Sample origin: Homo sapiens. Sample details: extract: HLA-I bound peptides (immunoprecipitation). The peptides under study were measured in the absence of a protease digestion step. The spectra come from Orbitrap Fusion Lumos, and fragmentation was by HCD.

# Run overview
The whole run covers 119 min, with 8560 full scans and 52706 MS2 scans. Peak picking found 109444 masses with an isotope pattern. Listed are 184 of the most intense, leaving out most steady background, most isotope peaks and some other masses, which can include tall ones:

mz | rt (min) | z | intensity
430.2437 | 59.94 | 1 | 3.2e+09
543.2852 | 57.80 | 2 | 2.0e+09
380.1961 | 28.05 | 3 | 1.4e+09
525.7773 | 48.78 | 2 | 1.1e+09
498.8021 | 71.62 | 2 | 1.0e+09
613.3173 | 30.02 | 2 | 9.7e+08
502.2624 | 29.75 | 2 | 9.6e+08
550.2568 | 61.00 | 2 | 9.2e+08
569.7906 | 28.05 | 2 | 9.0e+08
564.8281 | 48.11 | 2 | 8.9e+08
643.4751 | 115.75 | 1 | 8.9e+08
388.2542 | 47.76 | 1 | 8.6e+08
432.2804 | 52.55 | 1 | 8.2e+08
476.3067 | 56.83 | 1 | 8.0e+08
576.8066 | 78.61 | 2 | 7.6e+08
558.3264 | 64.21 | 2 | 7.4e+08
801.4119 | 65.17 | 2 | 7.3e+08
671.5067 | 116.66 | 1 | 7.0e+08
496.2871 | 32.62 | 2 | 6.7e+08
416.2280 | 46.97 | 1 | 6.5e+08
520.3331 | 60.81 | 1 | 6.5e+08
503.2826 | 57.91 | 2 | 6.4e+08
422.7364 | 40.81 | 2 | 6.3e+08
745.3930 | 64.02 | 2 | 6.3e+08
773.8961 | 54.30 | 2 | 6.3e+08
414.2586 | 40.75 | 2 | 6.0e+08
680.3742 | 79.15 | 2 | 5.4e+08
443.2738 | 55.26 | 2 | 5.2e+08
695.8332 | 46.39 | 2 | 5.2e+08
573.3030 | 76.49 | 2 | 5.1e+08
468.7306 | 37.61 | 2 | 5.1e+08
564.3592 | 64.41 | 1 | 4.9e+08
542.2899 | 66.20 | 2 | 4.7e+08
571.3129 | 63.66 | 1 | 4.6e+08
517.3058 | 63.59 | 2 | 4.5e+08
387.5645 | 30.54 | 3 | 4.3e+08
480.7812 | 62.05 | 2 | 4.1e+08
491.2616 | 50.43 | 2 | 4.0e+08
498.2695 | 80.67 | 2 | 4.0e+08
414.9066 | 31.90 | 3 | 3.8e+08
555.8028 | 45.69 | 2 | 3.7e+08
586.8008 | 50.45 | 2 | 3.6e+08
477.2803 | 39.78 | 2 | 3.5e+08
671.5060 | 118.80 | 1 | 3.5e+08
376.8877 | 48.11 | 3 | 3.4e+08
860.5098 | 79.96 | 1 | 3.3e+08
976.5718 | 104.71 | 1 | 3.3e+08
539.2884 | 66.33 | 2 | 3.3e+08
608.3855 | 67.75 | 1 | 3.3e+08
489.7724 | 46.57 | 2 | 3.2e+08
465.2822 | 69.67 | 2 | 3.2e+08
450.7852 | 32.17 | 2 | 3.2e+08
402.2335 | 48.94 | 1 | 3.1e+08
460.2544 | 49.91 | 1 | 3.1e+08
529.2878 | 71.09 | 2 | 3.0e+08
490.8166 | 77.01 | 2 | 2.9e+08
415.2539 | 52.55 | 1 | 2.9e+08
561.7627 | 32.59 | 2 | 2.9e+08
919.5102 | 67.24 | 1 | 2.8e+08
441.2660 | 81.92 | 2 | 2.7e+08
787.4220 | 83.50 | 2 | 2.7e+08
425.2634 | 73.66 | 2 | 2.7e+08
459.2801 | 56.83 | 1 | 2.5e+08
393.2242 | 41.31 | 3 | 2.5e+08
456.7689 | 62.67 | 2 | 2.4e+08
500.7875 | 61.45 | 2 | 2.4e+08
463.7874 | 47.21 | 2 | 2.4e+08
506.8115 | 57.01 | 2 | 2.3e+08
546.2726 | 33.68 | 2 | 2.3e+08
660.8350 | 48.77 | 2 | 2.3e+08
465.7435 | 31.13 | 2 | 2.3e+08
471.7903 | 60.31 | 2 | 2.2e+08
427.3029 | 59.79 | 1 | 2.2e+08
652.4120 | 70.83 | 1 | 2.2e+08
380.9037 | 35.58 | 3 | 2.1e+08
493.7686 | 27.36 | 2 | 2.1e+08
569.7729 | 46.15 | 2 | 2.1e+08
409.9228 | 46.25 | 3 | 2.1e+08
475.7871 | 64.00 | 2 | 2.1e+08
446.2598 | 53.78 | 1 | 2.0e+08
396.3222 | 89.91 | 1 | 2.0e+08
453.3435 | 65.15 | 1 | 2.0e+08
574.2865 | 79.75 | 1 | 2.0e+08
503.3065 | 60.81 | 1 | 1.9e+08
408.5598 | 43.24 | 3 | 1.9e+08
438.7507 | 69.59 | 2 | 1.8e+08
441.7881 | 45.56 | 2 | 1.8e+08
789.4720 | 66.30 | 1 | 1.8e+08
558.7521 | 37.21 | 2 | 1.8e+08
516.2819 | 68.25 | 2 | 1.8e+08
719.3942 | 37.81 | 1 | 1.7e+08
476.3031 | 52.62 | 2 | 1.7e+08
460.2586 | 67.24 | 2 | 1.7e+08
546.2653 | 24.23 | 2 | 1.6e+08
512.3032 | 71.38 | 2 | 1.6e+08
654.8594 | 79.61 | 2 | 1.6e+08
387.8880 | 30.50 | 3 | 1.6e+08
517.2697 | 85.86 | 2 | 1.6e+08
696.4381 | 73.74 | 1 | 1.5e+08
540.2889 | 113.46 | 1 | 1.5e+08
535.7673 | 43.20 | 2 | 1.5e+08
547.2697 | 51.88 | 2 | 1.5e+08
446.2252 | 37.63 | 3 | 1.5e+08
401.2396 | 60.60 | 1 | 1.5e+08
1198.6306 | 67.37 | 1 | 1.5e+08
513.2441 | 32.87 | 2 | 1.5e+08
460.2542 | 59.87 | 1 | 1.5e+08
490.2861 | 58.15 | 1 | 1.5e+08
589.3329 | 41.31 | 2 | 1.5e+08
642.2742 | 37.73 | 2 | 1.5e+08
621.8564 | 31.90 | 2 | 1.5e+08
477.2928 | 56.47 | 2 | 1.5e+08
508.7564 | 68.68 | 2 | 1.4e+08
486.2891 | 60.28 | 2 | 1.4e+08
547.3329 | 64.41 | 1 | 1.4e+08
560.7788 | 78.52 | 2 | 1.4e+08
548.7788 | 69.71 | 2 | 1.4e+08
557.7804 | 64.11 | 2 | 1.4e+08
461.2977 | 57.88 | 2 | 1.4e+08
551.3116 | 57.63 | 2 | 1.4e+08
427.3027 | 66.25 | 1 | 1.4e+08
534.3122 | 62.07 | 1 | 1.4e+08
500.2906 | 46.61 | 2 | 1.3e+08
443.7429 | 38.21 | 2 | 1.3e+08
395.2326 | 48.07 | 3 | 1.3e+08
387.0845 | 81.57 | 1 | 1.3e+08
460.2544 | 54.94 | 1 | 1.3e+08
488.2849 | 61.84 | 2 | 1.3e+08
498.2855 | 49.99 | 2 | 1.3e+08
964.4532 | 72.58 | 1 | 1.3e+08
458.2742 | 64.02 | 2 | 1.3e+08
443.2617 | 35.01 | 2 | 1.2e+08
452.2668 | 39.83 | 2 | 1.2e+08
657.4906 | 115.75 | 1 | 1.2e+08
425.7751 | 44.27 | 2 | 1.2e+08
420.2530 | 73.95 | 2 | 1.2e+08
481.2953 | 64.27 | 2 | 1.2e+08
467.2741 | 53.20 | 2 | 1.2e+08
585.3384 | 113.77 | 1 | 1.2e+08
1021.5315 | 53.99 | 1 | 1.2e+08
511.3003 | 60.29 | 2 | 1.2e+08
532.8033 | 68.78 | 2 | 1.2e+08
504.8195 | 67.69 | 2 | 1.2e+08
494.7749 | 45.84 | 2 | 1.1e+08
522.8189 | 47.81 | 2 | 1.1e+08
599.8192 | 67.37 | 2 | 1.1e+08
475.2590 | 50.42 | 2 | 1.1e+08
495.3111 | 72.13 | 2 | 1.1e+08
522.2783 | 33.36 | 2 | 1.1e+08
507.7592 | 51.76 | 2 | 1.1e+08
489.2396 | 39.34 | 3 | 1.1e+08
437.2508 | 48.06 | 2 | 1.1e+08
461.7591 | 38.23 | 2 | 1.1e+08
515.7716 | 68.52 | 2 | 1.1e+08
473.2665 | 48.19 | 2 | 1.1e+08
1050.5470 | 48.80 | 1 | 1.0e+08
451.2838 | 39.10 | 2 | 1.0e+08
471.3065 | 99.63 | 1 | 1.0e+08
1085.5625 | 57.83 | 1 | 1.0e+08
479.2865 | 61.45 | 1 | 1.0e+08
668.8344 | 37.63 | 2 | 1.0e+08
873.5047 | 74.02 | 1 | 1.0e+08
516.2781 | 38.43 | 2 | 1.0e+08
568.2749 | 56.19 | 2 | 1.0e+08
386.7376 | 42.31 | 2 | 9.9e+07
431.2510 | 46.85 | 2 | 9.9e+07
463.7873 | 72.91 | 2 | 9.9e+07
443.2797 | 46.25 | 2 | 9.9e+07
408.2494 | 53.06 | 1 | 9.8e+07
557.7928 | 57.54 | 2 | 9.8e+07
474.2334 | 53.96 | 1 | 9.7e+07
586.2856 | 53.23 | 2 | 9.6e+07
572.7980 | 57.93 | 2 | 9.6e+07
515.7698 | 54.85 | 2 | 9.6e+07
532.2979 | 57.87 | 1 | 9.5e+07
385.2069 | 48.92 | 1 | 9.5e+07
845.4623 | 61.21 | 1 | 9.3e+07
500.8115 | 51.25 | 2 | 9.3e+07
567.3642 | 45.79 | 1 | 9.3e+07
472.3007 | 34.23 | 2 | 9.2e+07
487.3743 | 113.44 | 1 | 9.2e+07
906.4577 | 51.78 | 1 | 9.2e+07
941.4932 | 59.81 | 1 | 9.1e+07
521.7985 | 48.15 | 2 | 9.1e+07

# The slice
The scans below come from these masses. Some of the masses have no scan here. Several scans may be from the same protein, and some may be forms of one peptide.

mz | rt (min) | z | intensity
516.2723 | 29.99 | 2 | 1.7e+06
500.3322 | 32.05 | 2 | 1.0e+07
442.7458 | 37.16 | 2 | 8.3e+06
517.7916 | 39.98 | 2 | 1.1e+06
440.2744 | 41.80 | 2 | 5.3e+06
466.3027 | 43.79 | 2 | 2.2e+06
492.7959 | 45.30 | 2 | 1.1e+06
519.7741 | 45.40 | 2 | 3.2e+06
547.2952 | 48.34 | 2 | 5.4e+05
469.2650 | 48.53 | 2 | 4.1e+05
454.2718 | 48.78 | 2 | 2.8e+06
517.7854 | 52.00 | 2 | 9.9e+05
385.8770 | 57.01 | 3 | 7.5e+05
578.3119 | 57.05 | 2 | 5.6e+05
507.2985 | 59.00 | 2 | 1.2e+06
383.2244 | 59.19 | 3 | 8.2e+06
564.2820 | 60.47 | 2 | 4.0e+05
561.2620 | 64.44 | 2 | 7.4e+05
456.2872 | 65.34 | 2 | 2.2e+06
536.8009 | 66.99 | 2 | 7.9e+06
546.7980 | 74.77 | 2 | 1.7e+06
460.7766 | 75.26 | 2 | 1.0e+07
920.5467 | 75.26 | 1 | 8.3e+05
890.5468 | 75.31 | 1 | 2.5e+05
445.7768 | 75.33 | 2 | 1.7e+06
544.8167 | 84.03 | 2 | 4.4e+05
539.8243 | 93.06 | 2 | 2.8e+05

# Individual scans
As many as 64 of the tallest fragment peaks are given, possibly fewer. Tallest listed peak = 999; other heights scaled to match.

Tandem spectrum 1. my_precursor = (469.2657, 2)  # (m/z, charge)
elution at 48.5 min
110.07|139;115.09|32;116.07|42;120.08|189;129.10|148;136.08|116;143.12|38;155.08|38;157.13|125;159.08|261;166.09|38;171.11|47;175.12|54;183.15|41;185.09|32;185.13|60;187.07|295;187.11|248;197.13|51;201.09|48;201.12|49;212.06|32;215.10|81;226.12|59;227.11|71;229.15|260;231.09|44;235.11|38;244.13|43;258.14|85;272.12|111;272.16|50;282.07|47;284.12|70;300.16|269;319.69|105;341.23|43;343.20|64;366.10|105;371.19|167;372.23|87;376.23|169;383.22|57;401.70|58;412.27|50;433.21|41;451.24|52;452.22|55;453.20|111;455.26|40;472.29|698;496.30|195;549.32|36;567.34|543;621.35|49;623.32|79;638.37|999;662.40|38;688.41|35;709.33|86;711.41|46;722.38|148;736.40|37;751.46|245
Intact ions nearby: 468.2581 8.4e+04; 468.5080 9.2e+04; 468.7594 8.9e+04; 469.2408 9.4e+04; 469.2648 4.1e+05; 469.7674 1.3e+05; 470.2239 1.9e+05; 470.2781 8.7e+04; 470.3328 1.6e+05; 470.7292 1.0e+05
Marked peaks: 227.11: y2 | 383.22: y3 | 496.30: y4 | 567.34: y5 | 638.37: y6 | 319.69: y6^2 | 751.46: y7 | 376.23: y7^2 | 187.07: b2 | 300.16: b3 | 371.19: b4 | 711.41: b7 | 621.35: y6-17 | 159.08: a2 | 272.16: a3 | 343.20: a4 | 157.13: internal-AL-28 | 185.13: internal-AL | 341.23: internal-ALR | 412.27: internal-AALR | 110.07: immonium H
Leading candidate: DALAALRHA
Posterior probability: 0.99
Source protein: Zinc finger RNA-binding protein (ZFR, Q96KR1)

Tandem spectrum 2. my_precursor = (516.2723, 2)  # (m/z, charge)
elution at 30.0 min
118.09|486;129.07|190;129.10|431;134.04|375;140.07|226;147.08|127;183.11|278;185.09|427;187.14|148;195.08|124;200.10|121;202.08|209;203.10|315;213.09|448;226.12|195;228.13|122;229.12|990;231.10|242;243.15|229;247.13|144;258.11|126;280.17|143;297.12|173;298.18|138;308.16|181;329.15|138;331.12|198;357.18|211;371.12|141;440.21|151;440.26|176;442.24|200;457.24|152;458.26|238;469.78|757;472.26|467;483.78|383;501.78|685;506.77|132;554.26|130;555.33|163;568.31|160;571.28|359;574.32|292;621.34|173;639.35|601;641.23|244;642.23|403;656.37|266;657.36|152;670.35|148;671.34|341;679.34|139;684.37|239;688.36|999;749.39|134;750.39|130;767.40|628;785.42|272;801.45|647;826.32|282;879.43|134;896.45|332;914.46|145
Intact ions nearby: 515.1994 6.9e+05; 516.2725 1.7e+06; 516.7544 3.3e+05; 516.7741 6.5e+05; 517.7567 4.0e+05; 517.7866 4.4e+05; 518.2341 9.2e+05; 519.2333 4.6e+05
Marked peaks: 118.09: y1 | 247.13: y2 | 574.32: y5 | 688.36: y6 | 801.45: y7 | 231.10: b2 | 657.36: b6 | 785.42: b7 | 914.46: b8 | 229.12: y2-18 | 357.18: y3-18 | 670.35: y6-18 | 671.34: y6-17 | 213.09: b2-18 | 440.21: b4-18 | 568.31: b5-18 | 639.35: b6-18 | 767.40: b7-18 | 896.45: b8-18 | 203.10: a2 | 200.10: internal-AQ | 228.13: internal-IN | 243.15: internal-NK | 258.11: internal-QE | 329.15: internal-AQE | 442.24: internal-NKAQ | 457.24: internal-KAQE
Leading candidate: ETINKAQEV
Posterior probability: 0.99
Source protein: Golgin subfamily A member 4 (GOLGA4, Q13439)

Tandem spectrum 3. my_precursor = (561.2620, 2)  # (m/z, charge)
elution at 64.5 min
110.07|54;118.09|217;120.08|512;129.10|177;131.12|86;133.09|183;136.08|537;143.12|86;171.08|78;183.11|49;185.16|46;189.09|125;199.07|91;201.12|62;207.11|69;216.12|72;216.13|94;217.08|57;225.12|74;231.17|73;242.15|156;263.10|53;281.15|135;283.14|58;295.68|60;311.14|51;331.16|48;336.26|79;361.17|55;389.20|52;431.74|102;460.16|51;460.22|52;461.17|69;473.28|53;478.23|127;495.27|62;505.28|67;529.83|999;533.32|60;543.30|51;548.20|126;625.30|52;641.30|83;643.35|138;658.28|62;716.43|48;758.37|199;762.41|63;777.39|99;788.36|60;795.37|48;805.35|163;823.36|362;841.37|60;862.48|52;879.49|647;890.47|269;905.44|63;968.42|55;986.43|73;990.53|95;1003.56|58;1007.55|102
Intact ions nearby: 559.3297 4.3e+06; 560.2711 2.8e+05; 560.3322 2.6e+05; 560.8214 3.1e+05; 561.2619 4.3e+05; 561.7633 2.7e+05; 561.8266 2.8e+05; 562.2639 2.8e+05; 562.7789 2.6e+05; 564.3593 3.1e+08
Marked peaks: 118.09: y1 | 281.15: y2 | 643.35: y5 | 758.37: y6 | 905.44: y7 | 217.08: b2 | 841.37: b7 | 199.07: b2-18 | 461.17: b4-18 | 548.20: b5-18 | 823.36: b7-18 | 986.43: b8-18 | 189.09: a2 | 331.16: internal-DSK | 478.23: internal-FDSK | 120.08: immonium F | 136.08: immonium Y
Leading candidate: ESFDSKFYV
Posterior probability: 0.99
Source protein: Threonylcarbamoyladenosine tRNA methylthiotransferase (CDKAL1, Q5VV42)
Probably mixed in: IQYDRTLLV, 2+, precursor 560.82. Ions: 231.17: y2 | 242.15: b2 | 716.43: y6 | 777.39: b6 | 879.49: y7 | 890.47: b7 | 1003.56: b8 | 1007.55: y8

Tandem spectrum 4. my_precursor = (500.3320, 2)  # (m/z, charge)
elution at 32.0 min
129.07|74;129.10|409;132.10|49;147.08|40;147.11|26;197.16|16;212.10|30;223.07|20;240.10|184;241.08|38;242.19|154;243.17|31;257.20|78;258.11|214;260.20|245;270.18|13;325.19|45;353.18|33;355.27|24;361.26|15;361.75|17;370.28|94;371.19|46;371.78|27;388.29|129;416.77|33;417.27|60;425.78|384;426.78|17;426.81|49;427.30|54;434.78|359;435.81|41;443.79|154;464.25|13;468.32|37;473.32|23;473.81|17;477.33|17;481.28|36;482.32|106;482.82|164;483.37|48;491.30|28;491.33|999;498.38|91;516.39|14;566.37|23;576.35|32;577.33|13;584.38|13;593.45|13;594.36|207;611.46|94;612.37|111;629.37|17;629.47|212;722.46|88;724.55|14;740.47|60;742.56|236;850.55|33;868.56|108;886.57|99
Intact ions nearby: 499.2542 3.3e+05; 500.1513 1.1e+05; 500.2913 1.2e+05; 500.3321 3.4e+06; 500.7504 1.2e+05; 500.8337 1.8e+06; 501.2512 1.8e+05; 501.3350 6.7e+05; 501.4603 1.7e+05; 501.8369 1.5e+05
Marked peaks: 132.10: y1 | 260.20: y2 | 388.29: y3 | 629.47: y5 | 742.56: y6 | 371.78: y6^2 | 435.81: y7^2 | 258.11: b2 | 371.19: b3 | 612.37: b5 | 740.47: b6 | 868.56: b7 | 434.78: b7^2 | 242.19: y2-18 | 243.17: y2-17 | 370.28: y3-18 | 483.37: y4-18 | 427.30: y7-17^2 | 240.10: b2-18 | 241.08: b2-17 | 353.18: b3-18 | 481.28: b4-18 | 594.36: b5-18 | 722.46: b6-18 | 850.55: b7-18 | 425.78: b7-18^2 | 584.38: a5 | 491.33: precursor-18^2 | 257.20: internal-KK | 355.27: internal-IKI | 498.38: internal-KIKK
Leading candidate: EQIKIKKI
Posterior probability: 0.99
Source protein: MAP kinase-activated protein kinase 2 (MAPKAPK2, P49137)

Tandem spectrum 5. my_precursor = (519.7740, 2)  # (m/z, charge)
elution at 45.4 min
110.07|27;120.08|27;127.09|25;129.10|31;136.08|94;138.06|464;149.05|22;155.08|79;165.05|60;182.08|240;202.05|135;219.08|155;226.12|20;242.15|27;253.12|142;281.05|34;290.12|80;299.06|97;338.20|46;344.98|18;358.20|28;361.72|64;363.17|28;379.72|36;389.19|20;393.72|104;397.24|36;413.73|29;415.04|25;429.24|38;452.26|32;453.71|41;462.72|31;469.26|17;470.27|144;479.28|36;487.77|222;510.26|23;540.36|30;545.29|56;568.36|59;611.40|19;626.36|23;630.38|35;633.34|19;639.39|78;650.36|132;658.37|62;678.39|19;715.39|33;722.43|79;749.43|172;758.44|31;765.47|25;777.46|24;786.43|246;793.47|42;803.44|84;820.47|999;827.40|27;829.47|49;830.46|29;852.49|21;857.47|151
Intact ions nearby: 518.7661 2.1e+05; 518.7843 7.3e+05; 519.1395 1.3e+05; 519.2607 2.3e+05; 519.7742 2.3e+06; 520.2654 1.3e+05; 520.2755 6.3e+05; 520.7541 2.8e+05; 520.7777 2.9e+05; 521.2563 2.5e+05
Marked peaks: 182.08: y1 | 253.12: y2 | 650.36: y5 | 749.43: y6 | 820.47: y7 | 219.08: b2 | 290.12: b3 | 389.19: b4 | 545.29: b5 | 658.37: b6 | 786.43: b7 | 393.72: b7^2 | 857.47: b8 | 429.24: b8^2 | 363.17: y3-18 | 633.34: y5-17 | 803.44: y7-17 | 155.08: b2-64 | 226.12: b3-64 | 722.43: b7-64 | 793.47: b8-64 | 630.38: a6 | 758.44: a7 | 829.47: a8 | 487.77: precursor-64^2 | 242.15: internal-IQ | 136.08: immonium Y
Leading candidate: AM[Oxidation]AVRIQAY
Posterior probability: 0.99
Source protein: Rho-related GTP-binding protein RhoB (RHOB, P62745)

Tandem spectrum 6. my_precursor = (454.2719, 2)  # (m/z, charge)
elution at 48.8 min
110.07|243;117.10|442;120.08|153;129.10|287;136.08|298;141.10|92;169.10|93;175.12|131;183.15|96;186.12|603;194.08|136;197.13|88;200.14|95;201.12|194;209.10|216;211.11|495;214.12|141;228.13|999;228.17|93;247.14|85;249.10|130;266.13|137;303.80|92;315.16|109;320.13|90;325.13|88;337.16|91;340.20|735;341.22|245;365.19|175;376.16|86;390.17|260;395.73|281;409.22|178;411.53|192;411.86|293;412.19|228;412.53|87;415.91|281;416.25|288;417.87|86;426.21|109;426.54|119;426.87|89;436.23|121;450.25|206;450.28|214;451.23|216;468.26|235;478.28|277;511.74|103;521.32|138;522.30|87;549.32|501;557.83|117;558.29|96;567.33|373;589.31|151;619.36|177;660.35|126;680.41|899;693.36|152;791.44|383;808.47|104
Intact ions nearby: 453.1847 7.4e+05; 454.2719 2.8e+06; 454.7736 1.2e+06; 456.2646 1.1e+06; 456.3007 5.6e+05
Marked peaks: 340.20: y3 | 468.26: y4 | 567.33: y5 | 680.41: y6 | 808.47: y7 | 228.13: b2 | 341.22: b3 | 450.25: y4-18 | 451.23: y4-17 | 791.44: y7-17 | 211.11: b2-17 | 200.14: a2 | 337.16: internal-QHA | 365.19: internal-VQH | 436.23: internal-VQHA | 478.28: internal-LVQH | 110.07: immonium H
Leading candidate: VQLVQHAI
Posterior probability: 0.99
Source protein: ER degradation-enhancing alpha-mannosidase-like protein 3 (EDEM3, Q9BZQ6)

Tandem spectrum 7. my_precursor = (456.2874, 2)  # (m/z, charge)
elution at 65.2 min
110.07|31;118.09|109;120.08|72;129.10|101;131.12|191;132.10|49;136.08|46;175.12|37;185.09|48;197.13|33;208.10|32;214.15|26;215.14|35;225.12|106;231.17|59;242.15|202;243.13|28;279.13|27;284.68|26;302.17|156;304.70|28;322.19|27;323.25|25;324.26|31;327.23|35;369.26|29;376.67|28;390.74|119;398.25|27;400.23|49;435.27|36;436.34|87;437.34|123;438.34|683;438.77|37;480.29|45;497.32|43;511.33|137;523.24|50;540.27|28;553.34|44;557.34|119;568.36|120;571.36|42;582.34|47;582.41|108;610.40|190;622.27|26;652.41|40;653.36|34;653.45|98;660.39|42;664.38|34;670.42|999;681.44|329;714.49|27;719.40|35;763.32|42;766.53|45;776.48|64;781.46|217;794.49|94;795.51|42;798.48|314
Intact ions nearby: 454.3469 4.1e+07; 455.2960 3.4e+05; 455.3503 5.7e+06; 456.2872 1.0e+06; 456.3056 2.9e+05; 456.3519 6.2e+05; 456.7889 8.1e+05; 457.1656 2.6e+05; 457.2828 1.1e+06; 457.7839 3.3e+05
Marked peaks: 118.09: y1 | 302.17: y3 | 557.34: y5 | 670.42: y6 | 798.48: y7 | 242.15: b2 | 511.33: b4 | 610.40: b5 | 794.49: b7 | 652.41: y6-18 | 781.46: y7-17 | 390.74: y7-18^2 | 225.12: b2-17 | 776.48: b7-18 | 214.15: a2 | 582.41: a5 | 185.09: internal-PS | 197.13: internal-VP | 369.26: internal-LRV | 398.25: internal-QLR | 497.32: internal-QLRV
Leading candidate: LQLRVPSV
Posterior probability: 0.99
Source protein: Golgin subfamily A member 4 (GOLGA4, Q13439)

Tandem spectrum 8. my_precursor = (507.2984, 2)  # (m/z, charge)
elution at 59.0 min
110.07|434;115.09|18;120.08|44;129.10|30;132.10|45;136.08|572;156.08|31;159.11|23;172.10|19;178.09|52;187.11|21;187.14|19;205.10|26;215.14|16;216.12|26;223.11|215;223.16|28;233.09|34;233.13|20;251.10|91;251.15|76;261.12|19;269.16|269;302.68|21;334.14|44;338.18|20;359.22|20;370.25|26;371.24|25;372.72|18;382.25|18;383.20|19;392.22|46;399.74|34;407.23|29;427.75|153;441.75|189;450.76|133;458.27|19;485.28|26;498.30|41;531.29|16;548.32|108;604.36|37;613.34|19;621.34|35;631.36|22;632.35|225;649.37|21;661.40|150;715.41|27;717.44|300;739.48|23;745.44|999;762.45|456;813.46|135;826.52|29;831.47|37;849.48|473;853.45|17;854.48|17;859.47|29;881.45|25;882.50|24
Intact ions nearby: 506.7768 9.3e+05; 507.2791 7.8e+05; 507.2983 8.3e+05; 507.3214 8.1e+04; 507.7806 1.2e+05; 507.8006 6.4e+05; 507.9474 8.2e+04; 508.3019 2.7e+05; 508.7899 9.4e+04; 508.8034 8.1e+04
Marked peaks: 132.10: y1 | 269.16: y2 | 382.25: y3 | 485.28: b5 | 632.35: b6 | 745.44: b7 | 882.50: b8 | 441.75: b8^2 | 251.15: y2-18 | 115.09: a2 | 604.36: a6 | 717.44: a7 | 498.30: precursor-18^2 | 159.11: internal-SV-28 | 187.11: internal-SV | 110.07: immonium H | 120.08: immonium F
Leading candidate: AARSVFLHL
Posterior probability: 0.99
Source protein: TELO2-interacting protein 1 homolog (TTI1, O43156)
Probably mixed in: YSTIRPYL, 2+, precursor 506.78. Ions: 251.10: b2 | 392.22: y3 | 548.32: y4 | 621.34: b5 | 661.40: y5 | 762.45: y6 | 849.48: y7 | 881.45: b7

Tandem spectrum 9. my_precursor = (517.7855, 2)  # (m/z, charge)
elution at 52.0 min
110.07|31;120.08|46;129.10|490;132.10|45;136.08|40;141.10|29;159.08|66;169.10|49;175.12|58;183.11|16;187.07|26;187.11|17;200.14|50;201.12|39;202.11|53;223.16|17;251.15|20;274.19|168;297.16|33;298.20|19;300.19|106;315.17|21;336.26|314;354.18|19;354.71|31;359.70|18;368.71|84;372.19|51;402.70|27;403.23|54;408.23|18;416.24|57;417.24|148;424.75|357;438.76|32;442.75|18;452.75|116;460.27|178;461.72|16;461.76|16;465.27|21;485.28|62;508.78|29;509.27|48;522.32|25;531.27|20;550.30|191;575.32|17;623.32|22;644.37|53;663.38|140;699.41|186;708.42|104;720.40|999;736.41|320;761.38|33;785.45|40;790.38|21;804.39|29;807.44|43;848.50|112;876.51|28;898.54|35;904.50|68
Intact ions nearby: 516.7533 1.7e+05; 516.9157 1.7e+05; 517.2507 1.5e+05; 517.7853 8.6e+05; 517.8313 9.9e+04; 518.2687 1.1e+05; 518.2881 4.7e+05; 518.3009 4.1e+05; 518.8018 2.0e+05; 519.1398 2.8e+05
Marked peaks: 175.12: y1 | 274.19: y2 | 403.23: y3 | 550.30: y4 | 663.38: y5 | 720.40: y6 | 848.50: y7 | 424.75: y7^2 | 460.27: y8^2 | 187.07: b2 | 315.17: b3 | 372.19: b4 | 761.38: b7 | 416.24: y7-17^2 | 297.16: b3-18 | 354.18: b4-18 | 159.08: a2 | 508.78: precursor-18^2 | 509.27: precursor-17^2 | 200.14: internal-AK | 120.08: immonium F
Leading candidate: DAKGLFEVR
Posterior probability: 0.99
Source protein: DENN domain-containing protein 2A (DENND2A, Q9ULE3)
Probably mixed in: HIRESLPAL, 2+, precursor 518.30. Ions: 132.10: y1 | 251.15: b2 | 300.19: y3 | 623.32: b5 | 736.41: b6 | 785.45: y7 | 898.54: y8 | 904.50: b8

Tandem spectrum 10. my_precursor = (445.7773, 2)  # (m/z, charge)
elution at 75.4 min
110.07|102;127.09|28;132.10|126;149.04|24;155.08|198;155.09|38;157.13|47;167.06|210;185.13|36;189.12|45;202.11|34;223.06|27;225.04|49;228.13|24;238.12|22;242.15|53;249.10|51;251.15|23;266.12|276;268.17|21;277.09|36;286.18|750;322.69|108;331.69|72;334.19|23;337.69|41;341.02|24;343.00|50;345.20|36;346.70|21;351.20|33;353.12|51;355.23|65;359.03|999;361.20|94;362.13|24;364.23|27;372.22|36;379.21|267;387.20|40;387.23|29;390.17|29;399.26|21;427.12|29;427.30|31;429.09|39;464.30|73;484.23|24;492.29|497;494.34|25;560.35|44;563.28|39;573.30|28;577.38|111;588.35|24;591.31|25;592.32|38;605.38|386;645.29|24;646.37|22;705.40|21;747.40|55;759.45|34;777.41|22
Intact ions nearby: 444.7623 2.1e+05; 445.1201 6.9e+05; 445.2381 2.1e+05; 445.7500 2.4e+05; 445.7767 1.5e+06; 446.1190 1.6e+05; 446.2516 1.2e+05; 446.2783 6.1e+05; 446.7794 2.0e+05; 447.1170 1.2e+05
Marked peaks: 132.10: y1 | 189.12: y2 | 286.18: y3 | 399.26: y4 | 266.12: b2 | 379.21: b3 | 492.29: b4 | 605.38: b5 | 759.45: b7 | 268.17: y3-18 | 249.10: b2-17 | 361.20: b3-18 | 588.35: b5-17 | 464.30: a4 | 577.38: a5 | 127.09: internal-PG-28 | 155.08: internal-PG | 242.15: internal-QL | 355.23: internal-QLL | 110.07: immonium H
Leading candidate: HQLLLPGL
Posterior probability: 0.95
Source protein: Tyrosine-protein kinase Fes/Fps (FES, P07332)

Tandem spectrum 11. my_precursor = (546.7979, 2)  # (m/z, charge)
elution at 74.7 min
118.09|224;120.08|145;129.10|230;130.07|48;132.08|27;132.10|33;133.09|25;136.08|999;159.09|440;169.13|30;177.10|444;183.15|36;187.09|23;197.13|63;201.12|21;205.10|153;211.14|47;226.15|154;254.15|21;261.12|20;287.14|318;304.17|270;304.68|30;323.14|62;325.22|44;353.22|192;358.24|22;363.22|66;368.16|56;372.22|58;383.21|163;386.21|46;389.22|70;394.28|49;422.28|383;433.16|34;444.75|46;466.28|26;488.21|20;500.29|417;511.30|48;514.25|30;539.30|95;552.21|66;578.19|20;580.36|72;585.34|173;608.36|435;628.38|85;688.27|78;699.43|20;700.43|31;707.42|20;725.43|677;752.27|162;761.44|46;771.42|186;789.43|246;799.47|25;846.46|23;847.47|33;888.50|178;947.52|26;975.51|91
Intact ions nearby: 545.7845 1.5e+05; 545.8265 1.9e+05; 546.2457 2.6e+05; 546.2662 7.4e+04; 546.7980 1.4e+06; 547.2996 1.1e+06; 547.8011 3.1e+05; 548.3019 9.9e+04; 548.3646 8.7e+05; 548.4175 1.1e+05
Marked peaks: 118.09: y1 | 304.17: y2 | 500.29: y4 | 628.38: y5 | 725.43: y6 | 363.22: y6^2 | 888.50: y7 | 444.75: y7^2 | 205.10: b2 | 368.16: b3 | 789.43: b7 | 975.51: b8 | 187.09: b2-18 | 771.42: b7-18 | 386.21: b7-18^2 | 177.10: a2 | 761.44: a7 | 947.52: a8 | 169.13: internal-PV-28 | 197.13: internal-PV | 226.15: internal-PK | 261.12: internal-YP | 325.22: internal-KPV | 383.21: internal-PVW | 389.22: internal-YPK | 422.28: internal-PKPV | 511.30: internal-KPVW | 608.36: internal-PKPVW | 120.08: immonium F | 136.08: immonium Y | 159.09: immonium W
Leading candidate: GFYPKPVWV
Posterior probability: 0.99
Source protein: T-cell surface glycoprotein CD1a (CD1A, P06126) (or a close relative)

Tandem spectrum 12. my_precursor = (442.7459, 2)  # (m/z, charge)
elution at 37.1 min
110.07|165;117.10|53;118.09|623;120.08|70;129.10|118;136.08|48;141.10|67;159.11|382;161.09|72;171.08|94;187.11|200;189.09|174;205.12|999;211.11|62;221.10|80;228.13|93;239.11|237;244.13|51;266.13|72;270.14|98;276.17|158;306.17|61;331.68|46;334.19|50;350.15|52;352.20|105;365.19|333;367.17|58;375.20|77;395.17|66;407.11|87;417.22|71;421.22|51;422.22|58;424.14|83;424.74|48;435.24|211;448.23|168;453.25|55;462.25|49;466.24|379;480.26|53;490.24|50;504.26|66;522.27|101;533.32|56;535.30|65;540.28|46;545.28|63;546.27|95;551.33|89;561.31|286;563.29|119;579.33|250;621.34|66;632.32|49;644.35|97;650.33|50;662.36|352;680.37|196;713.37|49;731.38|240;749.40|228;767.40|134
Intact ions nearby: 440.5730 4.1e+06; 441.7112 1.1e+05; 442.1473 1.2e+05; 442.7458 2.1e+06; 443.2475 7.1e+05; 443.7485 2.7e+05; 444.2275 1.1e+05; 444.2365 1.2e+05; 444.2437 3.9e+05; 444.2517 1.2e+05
Marked peaks: 118.09: y1 | 205.12: y2 | 306.17: y3 | 228.13: b2 | 365.19: b3 | 466.24: b4 | 579.33: b5 | 680.37: b6 | 767.40: b7 | 187.11: y2-18 | 211.11: b2-17 | 448.23: b4-18 | 561.31: b5-18 | 662.36: b6-18 | 331.68: b6-18^2 | 749.40: b7-18 | 375.20: b7-18^2 | 551.33: a5 | 161.09: internal-TS-28 | 171.08: internal-TS-18 | 189.09: internal-TS | 221.10: internal-HT-18 | 239.11: internal-HT | 266.13: internal-QH | 334.19: internal-HTL-18 | 352.20: internal-HTL | 367.17: internal-QHT | 453.25: internal-HTLT | 480.26: internal-QHTL | 110.07: immonium H
Leading candidate: VQHTLTSV
Posterior probability: 0.99
Source protein: Tyrosine-protein kinase Fes/Fps (FES, P07332)

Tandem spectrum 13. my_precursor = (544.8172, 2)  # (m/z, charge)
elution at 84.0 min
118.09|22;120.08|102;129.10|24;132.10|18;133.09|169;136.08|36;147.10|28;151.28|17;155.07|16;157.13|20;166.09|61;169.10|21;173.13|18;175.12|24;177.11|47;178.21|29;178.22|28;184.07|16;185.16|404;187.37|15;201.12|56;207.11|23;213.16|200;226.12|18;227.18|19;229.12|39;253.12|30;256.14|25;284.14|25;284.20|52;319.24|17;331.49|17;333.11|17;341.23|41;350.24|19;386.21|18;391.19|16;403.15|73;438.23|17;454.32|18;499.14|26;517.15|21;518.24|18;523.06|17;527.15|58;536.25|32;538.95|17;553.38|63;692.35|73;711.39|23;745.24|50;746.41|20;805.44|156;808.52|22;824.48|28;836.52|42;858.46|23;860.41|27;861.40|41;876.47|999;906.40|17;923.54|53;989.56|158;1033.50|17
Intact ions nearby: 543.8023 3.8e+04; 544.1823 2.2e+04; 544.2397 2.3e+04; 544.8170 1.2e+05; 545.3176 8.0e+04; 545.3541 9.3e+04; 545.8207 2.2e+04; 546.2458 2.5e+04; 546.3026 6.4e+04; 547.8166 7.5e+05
Marked peaks: 166.09: y1 | 253.12: y2 | 536.25: y4 | 692.35: y5 | 805.44: y6 | 876.47: y7 | 989.56: y8 | 213.16: b2 | 284.20: b3 | 553.38: b5 | 836.52: b7 | 923.54: b8 | 518.24: y4-18 | 858.46: y7-18 | 185.16: a2 | 808.52: a7 | 256.14: internal-PW-28 | 284.14: internal-PW | 341.23: internal-ALR | 454.32: internal-LALR | 120.08: immonium F
Leading candidate: VLALRPWSF
Posterior probability: 0.99
Source protein: UbiA prenyltransferase domain-containing protein 1 (UBIAD1, Q9Y5Z9)

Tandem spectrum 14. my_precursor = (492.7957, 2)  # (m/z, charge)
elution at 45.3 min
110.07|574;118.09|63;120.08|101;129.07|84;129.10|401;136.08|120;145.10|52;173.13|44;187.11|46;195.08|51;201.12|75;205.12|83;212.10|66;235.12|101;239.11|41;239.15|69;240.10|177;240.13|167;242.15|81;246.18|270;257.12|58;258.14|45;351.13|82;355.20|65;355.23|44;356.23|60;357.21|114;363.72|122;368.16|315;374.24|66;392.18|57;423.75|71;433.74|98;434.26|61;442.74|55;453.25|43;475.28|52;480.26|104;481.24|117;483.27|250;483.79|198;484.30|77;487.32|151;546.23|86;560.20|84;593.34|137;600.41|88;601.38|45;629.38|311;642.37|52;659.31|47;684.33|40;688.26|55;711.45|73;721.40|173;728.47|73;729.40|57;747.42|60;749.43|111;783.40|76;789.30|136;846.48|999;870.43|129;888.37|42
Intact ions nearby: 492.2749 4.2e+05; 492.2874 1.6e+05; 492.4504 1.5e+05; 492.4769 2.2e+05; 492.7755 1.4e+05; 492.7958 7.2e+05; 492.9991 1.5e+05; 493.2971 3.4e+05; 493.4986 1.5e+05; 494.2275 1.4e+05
Marked peaks: 118.09: y1 | 246.18: y2 | 374.24: y3 | 487.32: y4 | 600.41: y5 | 728.47: y6 | 257.12: b2 | 434.26: b7^2 | 356.23: y3-18 | 357.21: y3-17 | 711.45: y6-17 | 239.11: b2-18 | 240.10: b2-17 | 368.16: b3-17 | 480.26: b4-18 | 481.24: b4-17 | 593.34: b5-18 | 721.40: b6-18 | 483.79: precursor-18^2 | 355.23: internal-QLL
Leading candidate: QQQLLQKV
Posterior probability: 0.99
Source protein: General transcription and DNA repair factor IIH helicase/translocase subunit XPB (ERCC3, P19447)

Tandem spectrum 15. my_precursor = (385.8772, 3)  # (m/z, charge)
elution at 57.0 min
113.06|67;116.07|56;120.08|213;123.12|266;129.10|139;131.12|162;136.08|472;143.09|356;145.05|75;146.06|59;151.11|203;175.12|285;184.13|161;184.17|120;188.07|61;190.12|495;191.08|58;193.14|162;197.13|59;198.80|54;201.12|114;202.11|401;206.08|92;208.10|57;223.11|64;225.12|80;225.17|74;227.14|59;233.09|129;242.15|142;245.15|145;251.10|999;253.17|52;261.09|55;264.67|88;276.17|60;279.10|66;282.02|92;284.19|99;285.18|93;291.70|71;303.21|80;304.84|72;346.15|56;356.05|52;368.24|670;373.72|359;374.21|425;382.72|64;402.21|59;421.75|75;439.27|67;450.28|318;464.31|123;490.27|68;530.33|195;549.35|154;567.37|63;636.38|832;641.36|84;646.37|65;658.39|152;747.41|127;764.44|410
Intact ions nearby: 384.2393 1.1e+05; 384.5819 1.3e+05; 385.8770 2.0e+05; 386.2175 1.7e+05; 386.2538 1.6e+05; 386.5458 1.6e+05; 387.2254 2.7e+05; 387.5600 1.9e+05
Marked peaks: 175.12: y1 | 303.21: y2 | 450.28: y3 | 549.35: y4 | 636.38: y5 | 764.44: y6 | 382.72: y6^2 | 439.27: y7^2 | 279.10: b2 | 747.41: y6-17 | 373.72: y6-18^2 | 374.21: y6-17^2 | 261.09: b2-18 | 251.10: a2 | 242.15: internal-IQ | 276.17: internal-FK | 120.08: immonium F | 136.08: immonium Y
Leading candidate: DYIQSVFKR
Posterior probability: 0.99
Source protein: Methylcytosine dioxygenase TET3 (TET3, O43151)

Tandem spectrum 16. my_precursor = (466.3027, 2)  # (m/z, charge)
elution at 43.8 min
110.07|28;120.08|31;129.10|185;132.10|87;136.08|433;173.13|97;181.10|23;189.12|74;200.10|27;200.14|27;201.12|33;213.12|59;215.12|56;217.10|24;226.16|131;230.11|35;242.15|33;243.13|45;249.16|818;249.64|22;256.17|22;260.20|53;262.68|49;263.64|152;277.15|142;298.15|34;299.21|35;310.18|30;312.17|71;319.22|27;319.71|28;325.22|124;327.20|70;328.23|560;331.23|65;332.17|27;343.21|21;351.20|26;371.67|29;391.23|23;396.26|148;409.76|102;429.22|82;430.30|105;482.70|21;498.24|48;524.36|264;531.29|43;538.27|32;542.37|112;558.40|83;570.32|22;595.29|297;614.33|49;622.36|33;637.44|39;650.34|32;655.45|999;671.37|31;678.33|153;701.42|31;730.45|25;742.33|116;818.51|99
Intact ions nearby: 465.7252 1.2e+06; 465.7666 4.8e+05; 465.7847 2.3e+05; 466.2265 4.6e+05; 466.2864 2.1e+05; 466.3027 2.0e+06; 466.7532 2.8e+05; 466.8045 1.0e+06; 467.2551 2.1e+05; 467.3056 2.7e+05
Marked peaks: 132.10: y1 | 260.20: y2 | 331.23: y3 | 430.30: y4 | 558.40: y5 | 655.45: y6 | 328.23: y6^2 | 818.51: y7 | 409.76: y7^2 | 277.15: b2 | 319.71: y6-17^2 | 249.16: a2 | 200.14: internal-AK | 226.16: internal-PK | 299.21: internal-KVA | 325.22: internal-PKV | 396.26: internal-PKVA | 524.36: internal-PKVAK | 136.08: immonium Y
Leading candidate: LYPKVAKI
Posterior probability: 0.99
Source protein: ATP-dependent DNA/RNA helicase DHX36 (DHX36, Q9H2U1)

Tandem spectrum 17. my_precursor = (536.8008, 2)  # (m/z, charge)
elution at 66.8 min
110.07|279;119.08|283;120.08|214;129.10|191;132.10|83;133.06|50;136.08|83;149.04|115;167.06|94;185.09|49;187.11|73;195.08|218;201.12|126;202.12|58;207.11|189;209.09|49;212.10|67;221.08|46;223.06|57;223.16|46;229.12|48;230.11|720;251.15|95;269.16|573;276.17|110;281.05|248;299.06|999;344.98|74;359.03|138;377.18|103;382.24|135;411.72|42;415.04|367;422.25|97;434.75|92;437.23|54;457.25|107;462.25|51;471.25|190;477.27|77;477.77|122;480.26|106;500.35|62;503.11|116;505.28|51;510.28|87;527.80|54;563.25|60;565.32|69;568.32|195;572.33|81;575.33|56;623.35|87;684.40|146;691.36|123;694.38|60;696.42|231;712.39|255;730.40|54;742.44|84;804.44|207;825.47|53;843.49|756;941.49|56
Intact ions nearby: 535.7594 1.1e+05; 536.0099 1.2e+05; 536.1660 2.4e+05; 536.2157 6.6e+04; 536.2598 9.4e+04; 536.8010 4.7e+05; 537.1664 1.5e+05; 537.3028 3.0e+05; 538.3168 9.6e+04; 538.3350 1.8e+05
Marked peaks: 132.10: y1 | 269.16: y2 | 382.24: y3 | 568.32: y4 | 696.42: y5 | 843.49: y6 | 422.25: y6^2 | 230.11: b2 | 377.18: b3 | 505.28: b4 | 691.36: b5 | 804.44: b6 | 941.49: b7 | 471.25: b7^2 | 251.15: y2-18 | 477.77: y7-17^2 | 212.10: b2-18 | 462.25: b7-18^2 | 202.12: a2 | 527.80: precursor-18^2 | 276.17: internal-FK | 437.23: internal-WIH | 565.32: internal-KWIH | 575.33: internal-FKWI | 110.07: immonium H | 120.08: immonium F
Leading candidate: TQFKWIHI
Posterior probability: 0.99
Source protein: Ketohexokinase (KHK, P50053)

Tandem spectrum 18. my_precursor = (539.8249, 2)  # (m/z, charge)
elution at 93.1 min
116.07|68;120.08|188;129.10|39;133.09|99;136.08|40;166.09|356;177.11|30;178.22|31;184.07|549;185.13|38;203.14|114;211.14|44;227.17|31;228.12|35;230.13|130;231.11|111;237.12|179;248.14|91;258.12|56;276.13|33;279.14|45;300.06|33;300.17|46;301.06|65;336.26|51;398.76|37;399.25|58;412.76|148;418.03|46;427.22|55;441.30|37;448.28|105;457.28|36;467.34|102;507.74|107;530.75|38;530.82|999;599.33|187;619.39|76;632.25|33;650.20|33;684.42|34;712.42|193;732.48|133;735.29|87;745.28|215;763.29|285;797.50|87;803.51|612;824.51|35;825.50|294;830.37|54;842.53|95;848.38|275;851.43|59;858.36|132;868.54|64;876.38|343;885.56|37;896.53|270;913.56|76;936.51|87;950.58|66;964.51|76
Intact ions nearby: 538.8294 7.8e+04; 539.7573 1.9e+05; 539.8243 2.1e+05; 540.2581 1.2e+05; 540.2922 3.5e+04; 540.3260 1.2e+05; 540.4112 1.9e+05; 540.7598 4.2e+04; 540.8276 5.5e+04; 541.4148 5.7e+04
Marked peaks: 166.09: y1 | 237.12: y2 | 619.39: y5 | 732.48: y6 | 803.51: y7 | 950.58: y8 | 276.13: b2 | 842.53: b7 | 913.56: b8 | 457.28: b8^2 | 258.12: b2-18 | 599.33: b5-17 | 300.17: b5-17^2 | 712.42: b6-17 | 824.51: b7-18 | 825.50: b7-17 | 412.76: b7-18^2 | 896.53: b8-17 | 448.28: b8-18^2 | 248.14: a2 | 885.56: a8 | 530.82: precursor-18^2 | 185.13: internal-AL | 227.17: internal-LL | 120.08: immonium F
Leading candidate: QFALRLLAF
Posterior probability: 0.99
Source protein: Zinc finger RNA-binding protein (ZFR, Q96KR1)

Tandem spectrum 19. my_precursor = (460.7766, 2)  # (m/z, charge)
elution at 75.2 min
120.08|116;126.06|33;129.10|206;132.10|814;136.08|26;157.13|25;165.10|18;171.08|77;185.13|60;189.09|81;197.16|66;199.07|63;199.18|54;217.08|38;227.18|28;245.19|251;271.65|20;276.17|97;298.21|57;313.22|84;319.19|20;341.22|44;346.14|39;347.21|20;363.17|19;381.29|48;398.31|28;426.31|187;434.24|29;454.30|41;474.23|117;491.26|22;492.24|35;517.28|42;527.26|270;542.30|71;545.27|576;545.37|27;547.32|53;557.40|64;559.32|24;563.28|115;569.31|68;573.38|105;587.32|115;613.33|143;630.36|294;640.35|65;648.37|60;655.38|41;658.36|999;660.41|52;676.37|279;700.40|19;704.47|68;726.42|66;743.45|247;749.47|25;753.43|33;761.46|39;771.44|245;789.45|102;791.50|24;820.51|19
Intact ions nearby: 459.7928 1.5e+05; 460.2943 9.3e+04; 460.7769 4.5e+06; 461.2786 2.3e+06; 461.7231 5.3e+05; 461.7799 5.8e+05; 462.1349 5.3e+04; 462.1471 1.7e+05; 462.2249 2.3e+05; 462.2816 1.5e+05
Marked peaks: 132.10: y1 | 245.19: y2 | 557.40: y5 | 704.47: y6 | 791.50: y7 | 217.08: b2 | 492.24: b4 | 563.28: b5 | 676.37: b6 | 789.45: b7 | 227.18: y2-18 | 199.07: b2-18 | 346.14: b3-18 | 474.23: b4-18 | 545.27: b5-18 | 658.36: b6-18 | 771.44: b7-18 | 189.09: a2 | 648.37: a6 | 761.46: a7 | 157.13: internal-AL-28 | 185.13: internal-AL | 276.17: internal-FK | 298.21: internal-ALL | 313.22: internal-KAL | 347.21: internal-FKA | 426.31: internal-KALL | 434.24: internal-SFKA | 120.08: immonium F
Leading candidate: ESFKALLI
Posterior probability: 0.99
Source protein: Tumor protein p63-regulated gene 1-like protein (TPRG1L, Q5T0D9)

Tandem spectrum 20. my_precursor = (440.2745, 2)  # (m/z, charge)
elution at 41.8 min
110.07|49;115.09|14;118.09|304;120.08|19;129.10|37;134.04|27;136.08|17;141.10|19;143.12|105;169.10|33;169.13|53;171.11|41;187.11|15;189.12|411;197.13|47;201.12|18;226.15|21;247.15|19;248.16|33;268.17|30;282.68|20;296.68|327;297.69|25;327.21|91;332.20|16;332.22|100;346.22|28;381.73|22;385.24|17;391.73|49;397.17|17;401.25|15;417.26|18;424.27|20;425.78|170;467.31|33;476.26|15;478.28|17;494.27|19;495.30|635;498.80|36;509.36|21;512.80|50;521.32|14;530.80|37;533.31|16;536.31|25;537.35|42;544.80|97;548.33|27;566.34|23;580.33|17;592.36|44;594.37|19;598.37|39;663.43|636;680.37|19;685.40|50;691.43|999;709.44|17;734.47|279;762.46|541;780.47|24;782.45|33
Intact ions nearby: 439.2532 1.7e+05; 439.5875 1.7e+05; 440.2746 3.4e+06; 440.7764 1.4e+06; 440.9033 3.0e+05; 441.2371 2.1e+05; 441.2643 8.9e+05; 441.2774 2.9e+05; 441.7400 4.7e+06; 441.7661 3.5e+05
Marked peaks: 118.09: y1 | 189.12: y2 | 385.24: y4 | 709.44: y7 | 780.47: y8 | 171.11: b2 | 327.21: b3 | 424.27: b4 | 495.30: b5 | 248.16: b5^2 | 592.36: b6 | 296.68: b6^2 | 691.43: b7 | 346.22: b7^2 | 762.46: b8 | 381.73: b8^2 | 478.28: b5-17 | 143.12: a2 | 467.31: a5 | 663.43: a7 | 734.47: a8 | 141.10: internal-PA-28 | 169.10: internal-PA | 169.13: internal-PV-28 | 197.13: internal-PV | 268.17: internal-APV
Leading candidate: VARPAPVAV
Posterior probability: 0.99
Source protein: Zinc finger RNA-binding protein (ZFR, Q96KR1)

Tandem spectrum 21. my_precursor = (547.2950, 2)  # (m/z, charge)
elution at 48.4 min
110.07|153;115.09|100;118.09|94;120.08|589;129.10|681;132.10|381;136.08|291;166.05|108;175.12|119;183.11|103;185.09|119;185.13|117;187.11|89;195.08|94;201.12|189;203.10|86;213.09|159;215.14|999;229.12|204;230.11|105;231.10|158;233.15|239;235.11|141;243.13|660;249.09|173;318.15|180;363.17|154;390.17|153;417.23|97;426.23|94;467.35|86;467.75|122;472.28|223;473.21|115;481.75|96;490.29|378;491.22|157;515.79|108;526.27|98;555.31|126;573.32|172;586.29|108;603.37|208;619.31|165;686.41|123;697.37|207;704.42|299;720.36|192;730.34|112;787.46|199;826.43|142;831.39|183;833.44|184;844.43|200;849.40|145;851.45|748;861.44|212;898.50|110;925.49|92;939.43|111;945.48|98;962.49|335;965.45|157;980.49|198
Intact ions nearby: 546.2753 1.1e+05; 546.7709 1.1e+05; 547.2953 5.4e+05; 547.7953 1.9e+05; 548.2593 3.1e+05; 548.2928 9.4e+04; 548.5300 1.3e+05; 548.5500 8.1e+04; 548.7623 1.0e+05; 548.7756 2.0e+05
Marked peaks: 132.10: y1 | 233.15: y2 | 490.29: y4 | 603.37: y5 | 704.42: y6 | 851.45: y7 | 426.23: y7^2 | 980.49: y8 | 243.13: b2 | 390.17: b3 | 491.22: b4 | 861.44: b7 | 962.49: b8 | 481.75: b8^2 | 472.28: y4-18 | 686.41: y6-18 | 787.46: y7-64 | 833.44: y7-18 | 417.23: y7-18^2 | 473.21: b4-18 | 586.29: b5-18 | 215.14: a2 | 203.10: internal-ET-28 | 213.09: internal-ET-18 | 231.10: internal-ET | 249.09: internal-M[Oxidation]T
Leading candidate: LEM[Oxidation]TIKETI
Posterior probability: 0.99
Source protein: Golgin subfamily A member 4 (GOLGA4, Q13439)

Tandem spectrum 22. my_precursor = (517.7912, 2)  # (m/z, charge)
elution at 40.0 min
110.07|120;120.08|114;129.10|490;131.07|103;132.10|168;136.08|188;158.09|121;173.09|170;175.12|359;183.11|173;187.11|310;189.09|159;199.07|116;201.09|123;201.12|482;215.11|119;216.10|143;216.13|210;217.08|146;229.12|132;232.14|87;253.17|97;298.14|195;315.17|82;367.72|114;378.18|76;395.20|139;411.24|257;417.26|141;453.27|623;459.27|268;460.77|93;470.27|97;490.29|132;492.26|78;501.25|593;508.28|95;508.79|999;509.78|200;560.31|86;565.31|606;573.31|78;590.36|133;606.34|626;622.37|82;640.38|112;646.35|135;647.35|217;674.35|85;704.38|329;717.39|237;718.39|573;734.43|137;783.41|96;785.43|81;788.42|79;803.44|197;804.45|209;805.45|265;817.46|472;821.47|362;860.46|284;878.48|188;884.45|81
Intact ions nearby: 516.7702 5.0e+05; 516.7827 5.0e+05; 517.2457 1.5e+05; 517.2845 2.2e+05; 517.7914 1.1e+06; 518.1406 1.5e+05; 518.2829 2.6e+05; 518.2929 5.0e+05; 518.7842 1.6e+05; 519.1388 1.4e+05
Marked peaks: 175.12: y1 | 232.14: y2 | 395.20: y3 | 565.31: y5 | 453.27: y8^2 | 201.09: b2 | 470.27: b4 | 640.38: b6 | 803.44: b7 | 860.46: b8 | 158.09: y1-17 | 215.11: y2-17 | 378.18: y3-17 | 704.38: y6-17 | 817.46: y7-17 | 622.37: b6-18 | 785.43: b7-18 | 173.09: a2 | 508.79: precursor-18^2 | 136.08: immonium Y
Leading candidate: EALRGLYGR
Posterior probability: 0.99
Source protein: Ketohexokinase (KHK, P50053)

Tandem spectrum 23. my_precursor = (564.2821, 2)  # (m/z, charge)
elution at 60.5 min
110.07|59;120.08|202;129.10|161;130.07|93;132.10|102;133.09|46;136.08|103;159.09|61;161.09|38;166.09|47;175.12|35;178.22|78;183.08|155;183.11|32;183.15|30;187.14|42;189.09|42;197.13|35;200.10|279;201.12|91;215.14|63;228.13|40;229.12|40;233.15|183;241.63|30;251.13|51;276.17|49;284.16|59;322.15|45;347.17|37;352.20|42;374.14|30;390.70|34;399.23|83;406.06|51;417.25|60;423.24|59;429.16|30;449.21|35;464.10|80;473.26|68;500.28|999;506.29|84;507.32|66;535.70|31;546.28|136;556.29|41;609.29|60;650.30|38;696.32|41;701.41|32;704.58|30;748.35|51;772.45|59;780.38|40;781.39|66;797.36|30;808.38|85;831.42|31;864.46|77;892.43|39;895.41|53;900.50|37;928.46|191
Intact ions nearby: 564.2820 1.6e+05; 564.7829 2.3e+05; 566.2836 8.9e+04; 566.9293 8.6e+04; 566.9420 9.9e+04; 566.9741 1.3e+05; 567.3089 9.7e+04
Marked peaks: 132.10: y1 | 233.15: y2 | 781.39: y6 | 928.46: y7 | 200.10: b2 | 347.17: b3 | 808.38: b6 | 895.41: b7 | 215.14: y2-18 | 864.46: y7-64 | 183.08: b2-17 | 831.42: b7-64 | 780.38: a6 | 609.29: internal-FKM[Oxidation]W | 120.08: immonium F | 159.09: immonium W
Leading candidate: AQFKM[Oxidation]WSTI
Posterior probability: 0.98
Source protein: General transcription and DNA repair factor IIH helicase/translocase subunit XPB (ERCC3, P19447)

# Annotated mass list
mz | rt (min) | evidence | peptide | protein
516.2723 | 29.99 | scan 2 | ETINKAQEV | GOLGA4
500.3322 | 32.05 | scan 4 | EQIKIKKI | MAPKAPK2
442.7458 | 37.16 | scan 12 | VQHTLTSV | FES
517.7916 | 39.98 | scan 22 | EALRGLYGR | KHK
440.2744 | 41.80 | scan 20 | VARPAPVAV | ZFR
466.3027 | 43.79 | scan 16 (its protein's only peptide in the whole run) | LYPKVAKI | DHX36 (rests on one peptide)
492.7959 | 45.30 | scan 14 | QQQLLQKV | ERCC3
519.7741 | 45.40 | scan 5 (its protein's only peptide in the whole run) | AM[Oxidation]AVRIQAY | RHOB (rests on one peptide)
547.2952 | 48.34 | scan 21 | LEM[Oxidation]TIKETI | GOLGA4
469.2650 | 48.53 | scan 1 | DALAALRHA | ZFR
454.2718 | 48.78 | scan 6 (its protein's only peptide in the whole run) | VQLVQHAI | EDEM3 (rests on one peptide)
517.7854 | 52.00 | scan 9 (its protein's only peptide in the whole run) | DAKGLFEVR | DENND2A (rests on one peptide)
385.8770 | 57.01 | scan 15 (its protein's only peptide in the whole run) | DYIQSVFKR | TET3 (rests on one peptide)
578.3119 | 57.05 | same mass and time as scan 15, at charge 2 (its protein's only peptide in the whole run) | DYIQSVFKR | TET3 (rests on one peptide)
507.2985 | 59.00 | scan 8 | AARSVFLHL | TTI1
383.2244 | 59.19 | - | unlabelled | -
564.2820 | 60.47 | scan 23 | AQFKM[Oxidation]WSTI | ERCC3
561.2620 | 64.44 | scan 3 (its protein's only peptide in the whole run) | ESFDSKFYV | CDKAL1 (rests on one peptide)
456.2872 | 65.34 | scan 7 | LQLRVPSV | GOLGA4
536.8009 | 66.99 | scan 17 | TQFKWIHI | KHK
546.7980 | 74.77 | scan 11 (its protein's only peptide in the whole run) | GFYPKPVWV | CD1A (or a close relative) (rests on one peptide)
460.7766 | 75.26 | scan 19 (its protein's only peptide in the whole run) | ESFKALLI | TPRG1L (rests on one peptide)
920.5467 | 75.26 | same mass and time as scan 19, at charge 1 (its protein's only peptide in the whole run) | ESFKALLI | TPRG1L (rests on one peptide)
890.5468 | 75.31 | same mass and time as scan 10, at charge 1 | HQLLLPGL | FES
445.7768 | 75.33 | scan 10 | HQLLLPGL | FES
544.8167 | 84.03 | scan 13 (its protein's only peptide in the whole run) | VLALRPWSF | UBIAD1 (rests on one peptide)
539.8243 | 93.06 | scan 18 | QFALRLLAF | ZFR

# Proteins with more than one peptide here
- Scans 1, 18 and 20: 3 peptides of Zinc finger RNA-binding protein (ZFR, Q96KR1). These scans cover residues 89-97, 901-909 and 1015-1023 of its 1074 residues.
- Scans 2, 7 and 21: 3 peptides of Golgin subfamily A member 4 (GOLGA4, Q13439). These scans cover residues 65-72 and 2012-2026 of its 2230 residues.
- Scans 10 and 12: 2 peptides of Tyrosine-protein kinase Fes/Fps (FES, P07332). These scans cover residues 201-208 and 306-313 of its 822 residues.
- Scans 14 and 23: 2 peptides of General transcription and DNA repair factor IIH helicase/translocase subunit XPB (ERCC3, P19447). These scans cover residues 376-384 and 709-716 of its 782 residues.
- Scans 17 and 22: 2 peptides of Ketohexokinase (KHK, P50053). These scans cover residues 131-138 and 206-214 of its 298 residues.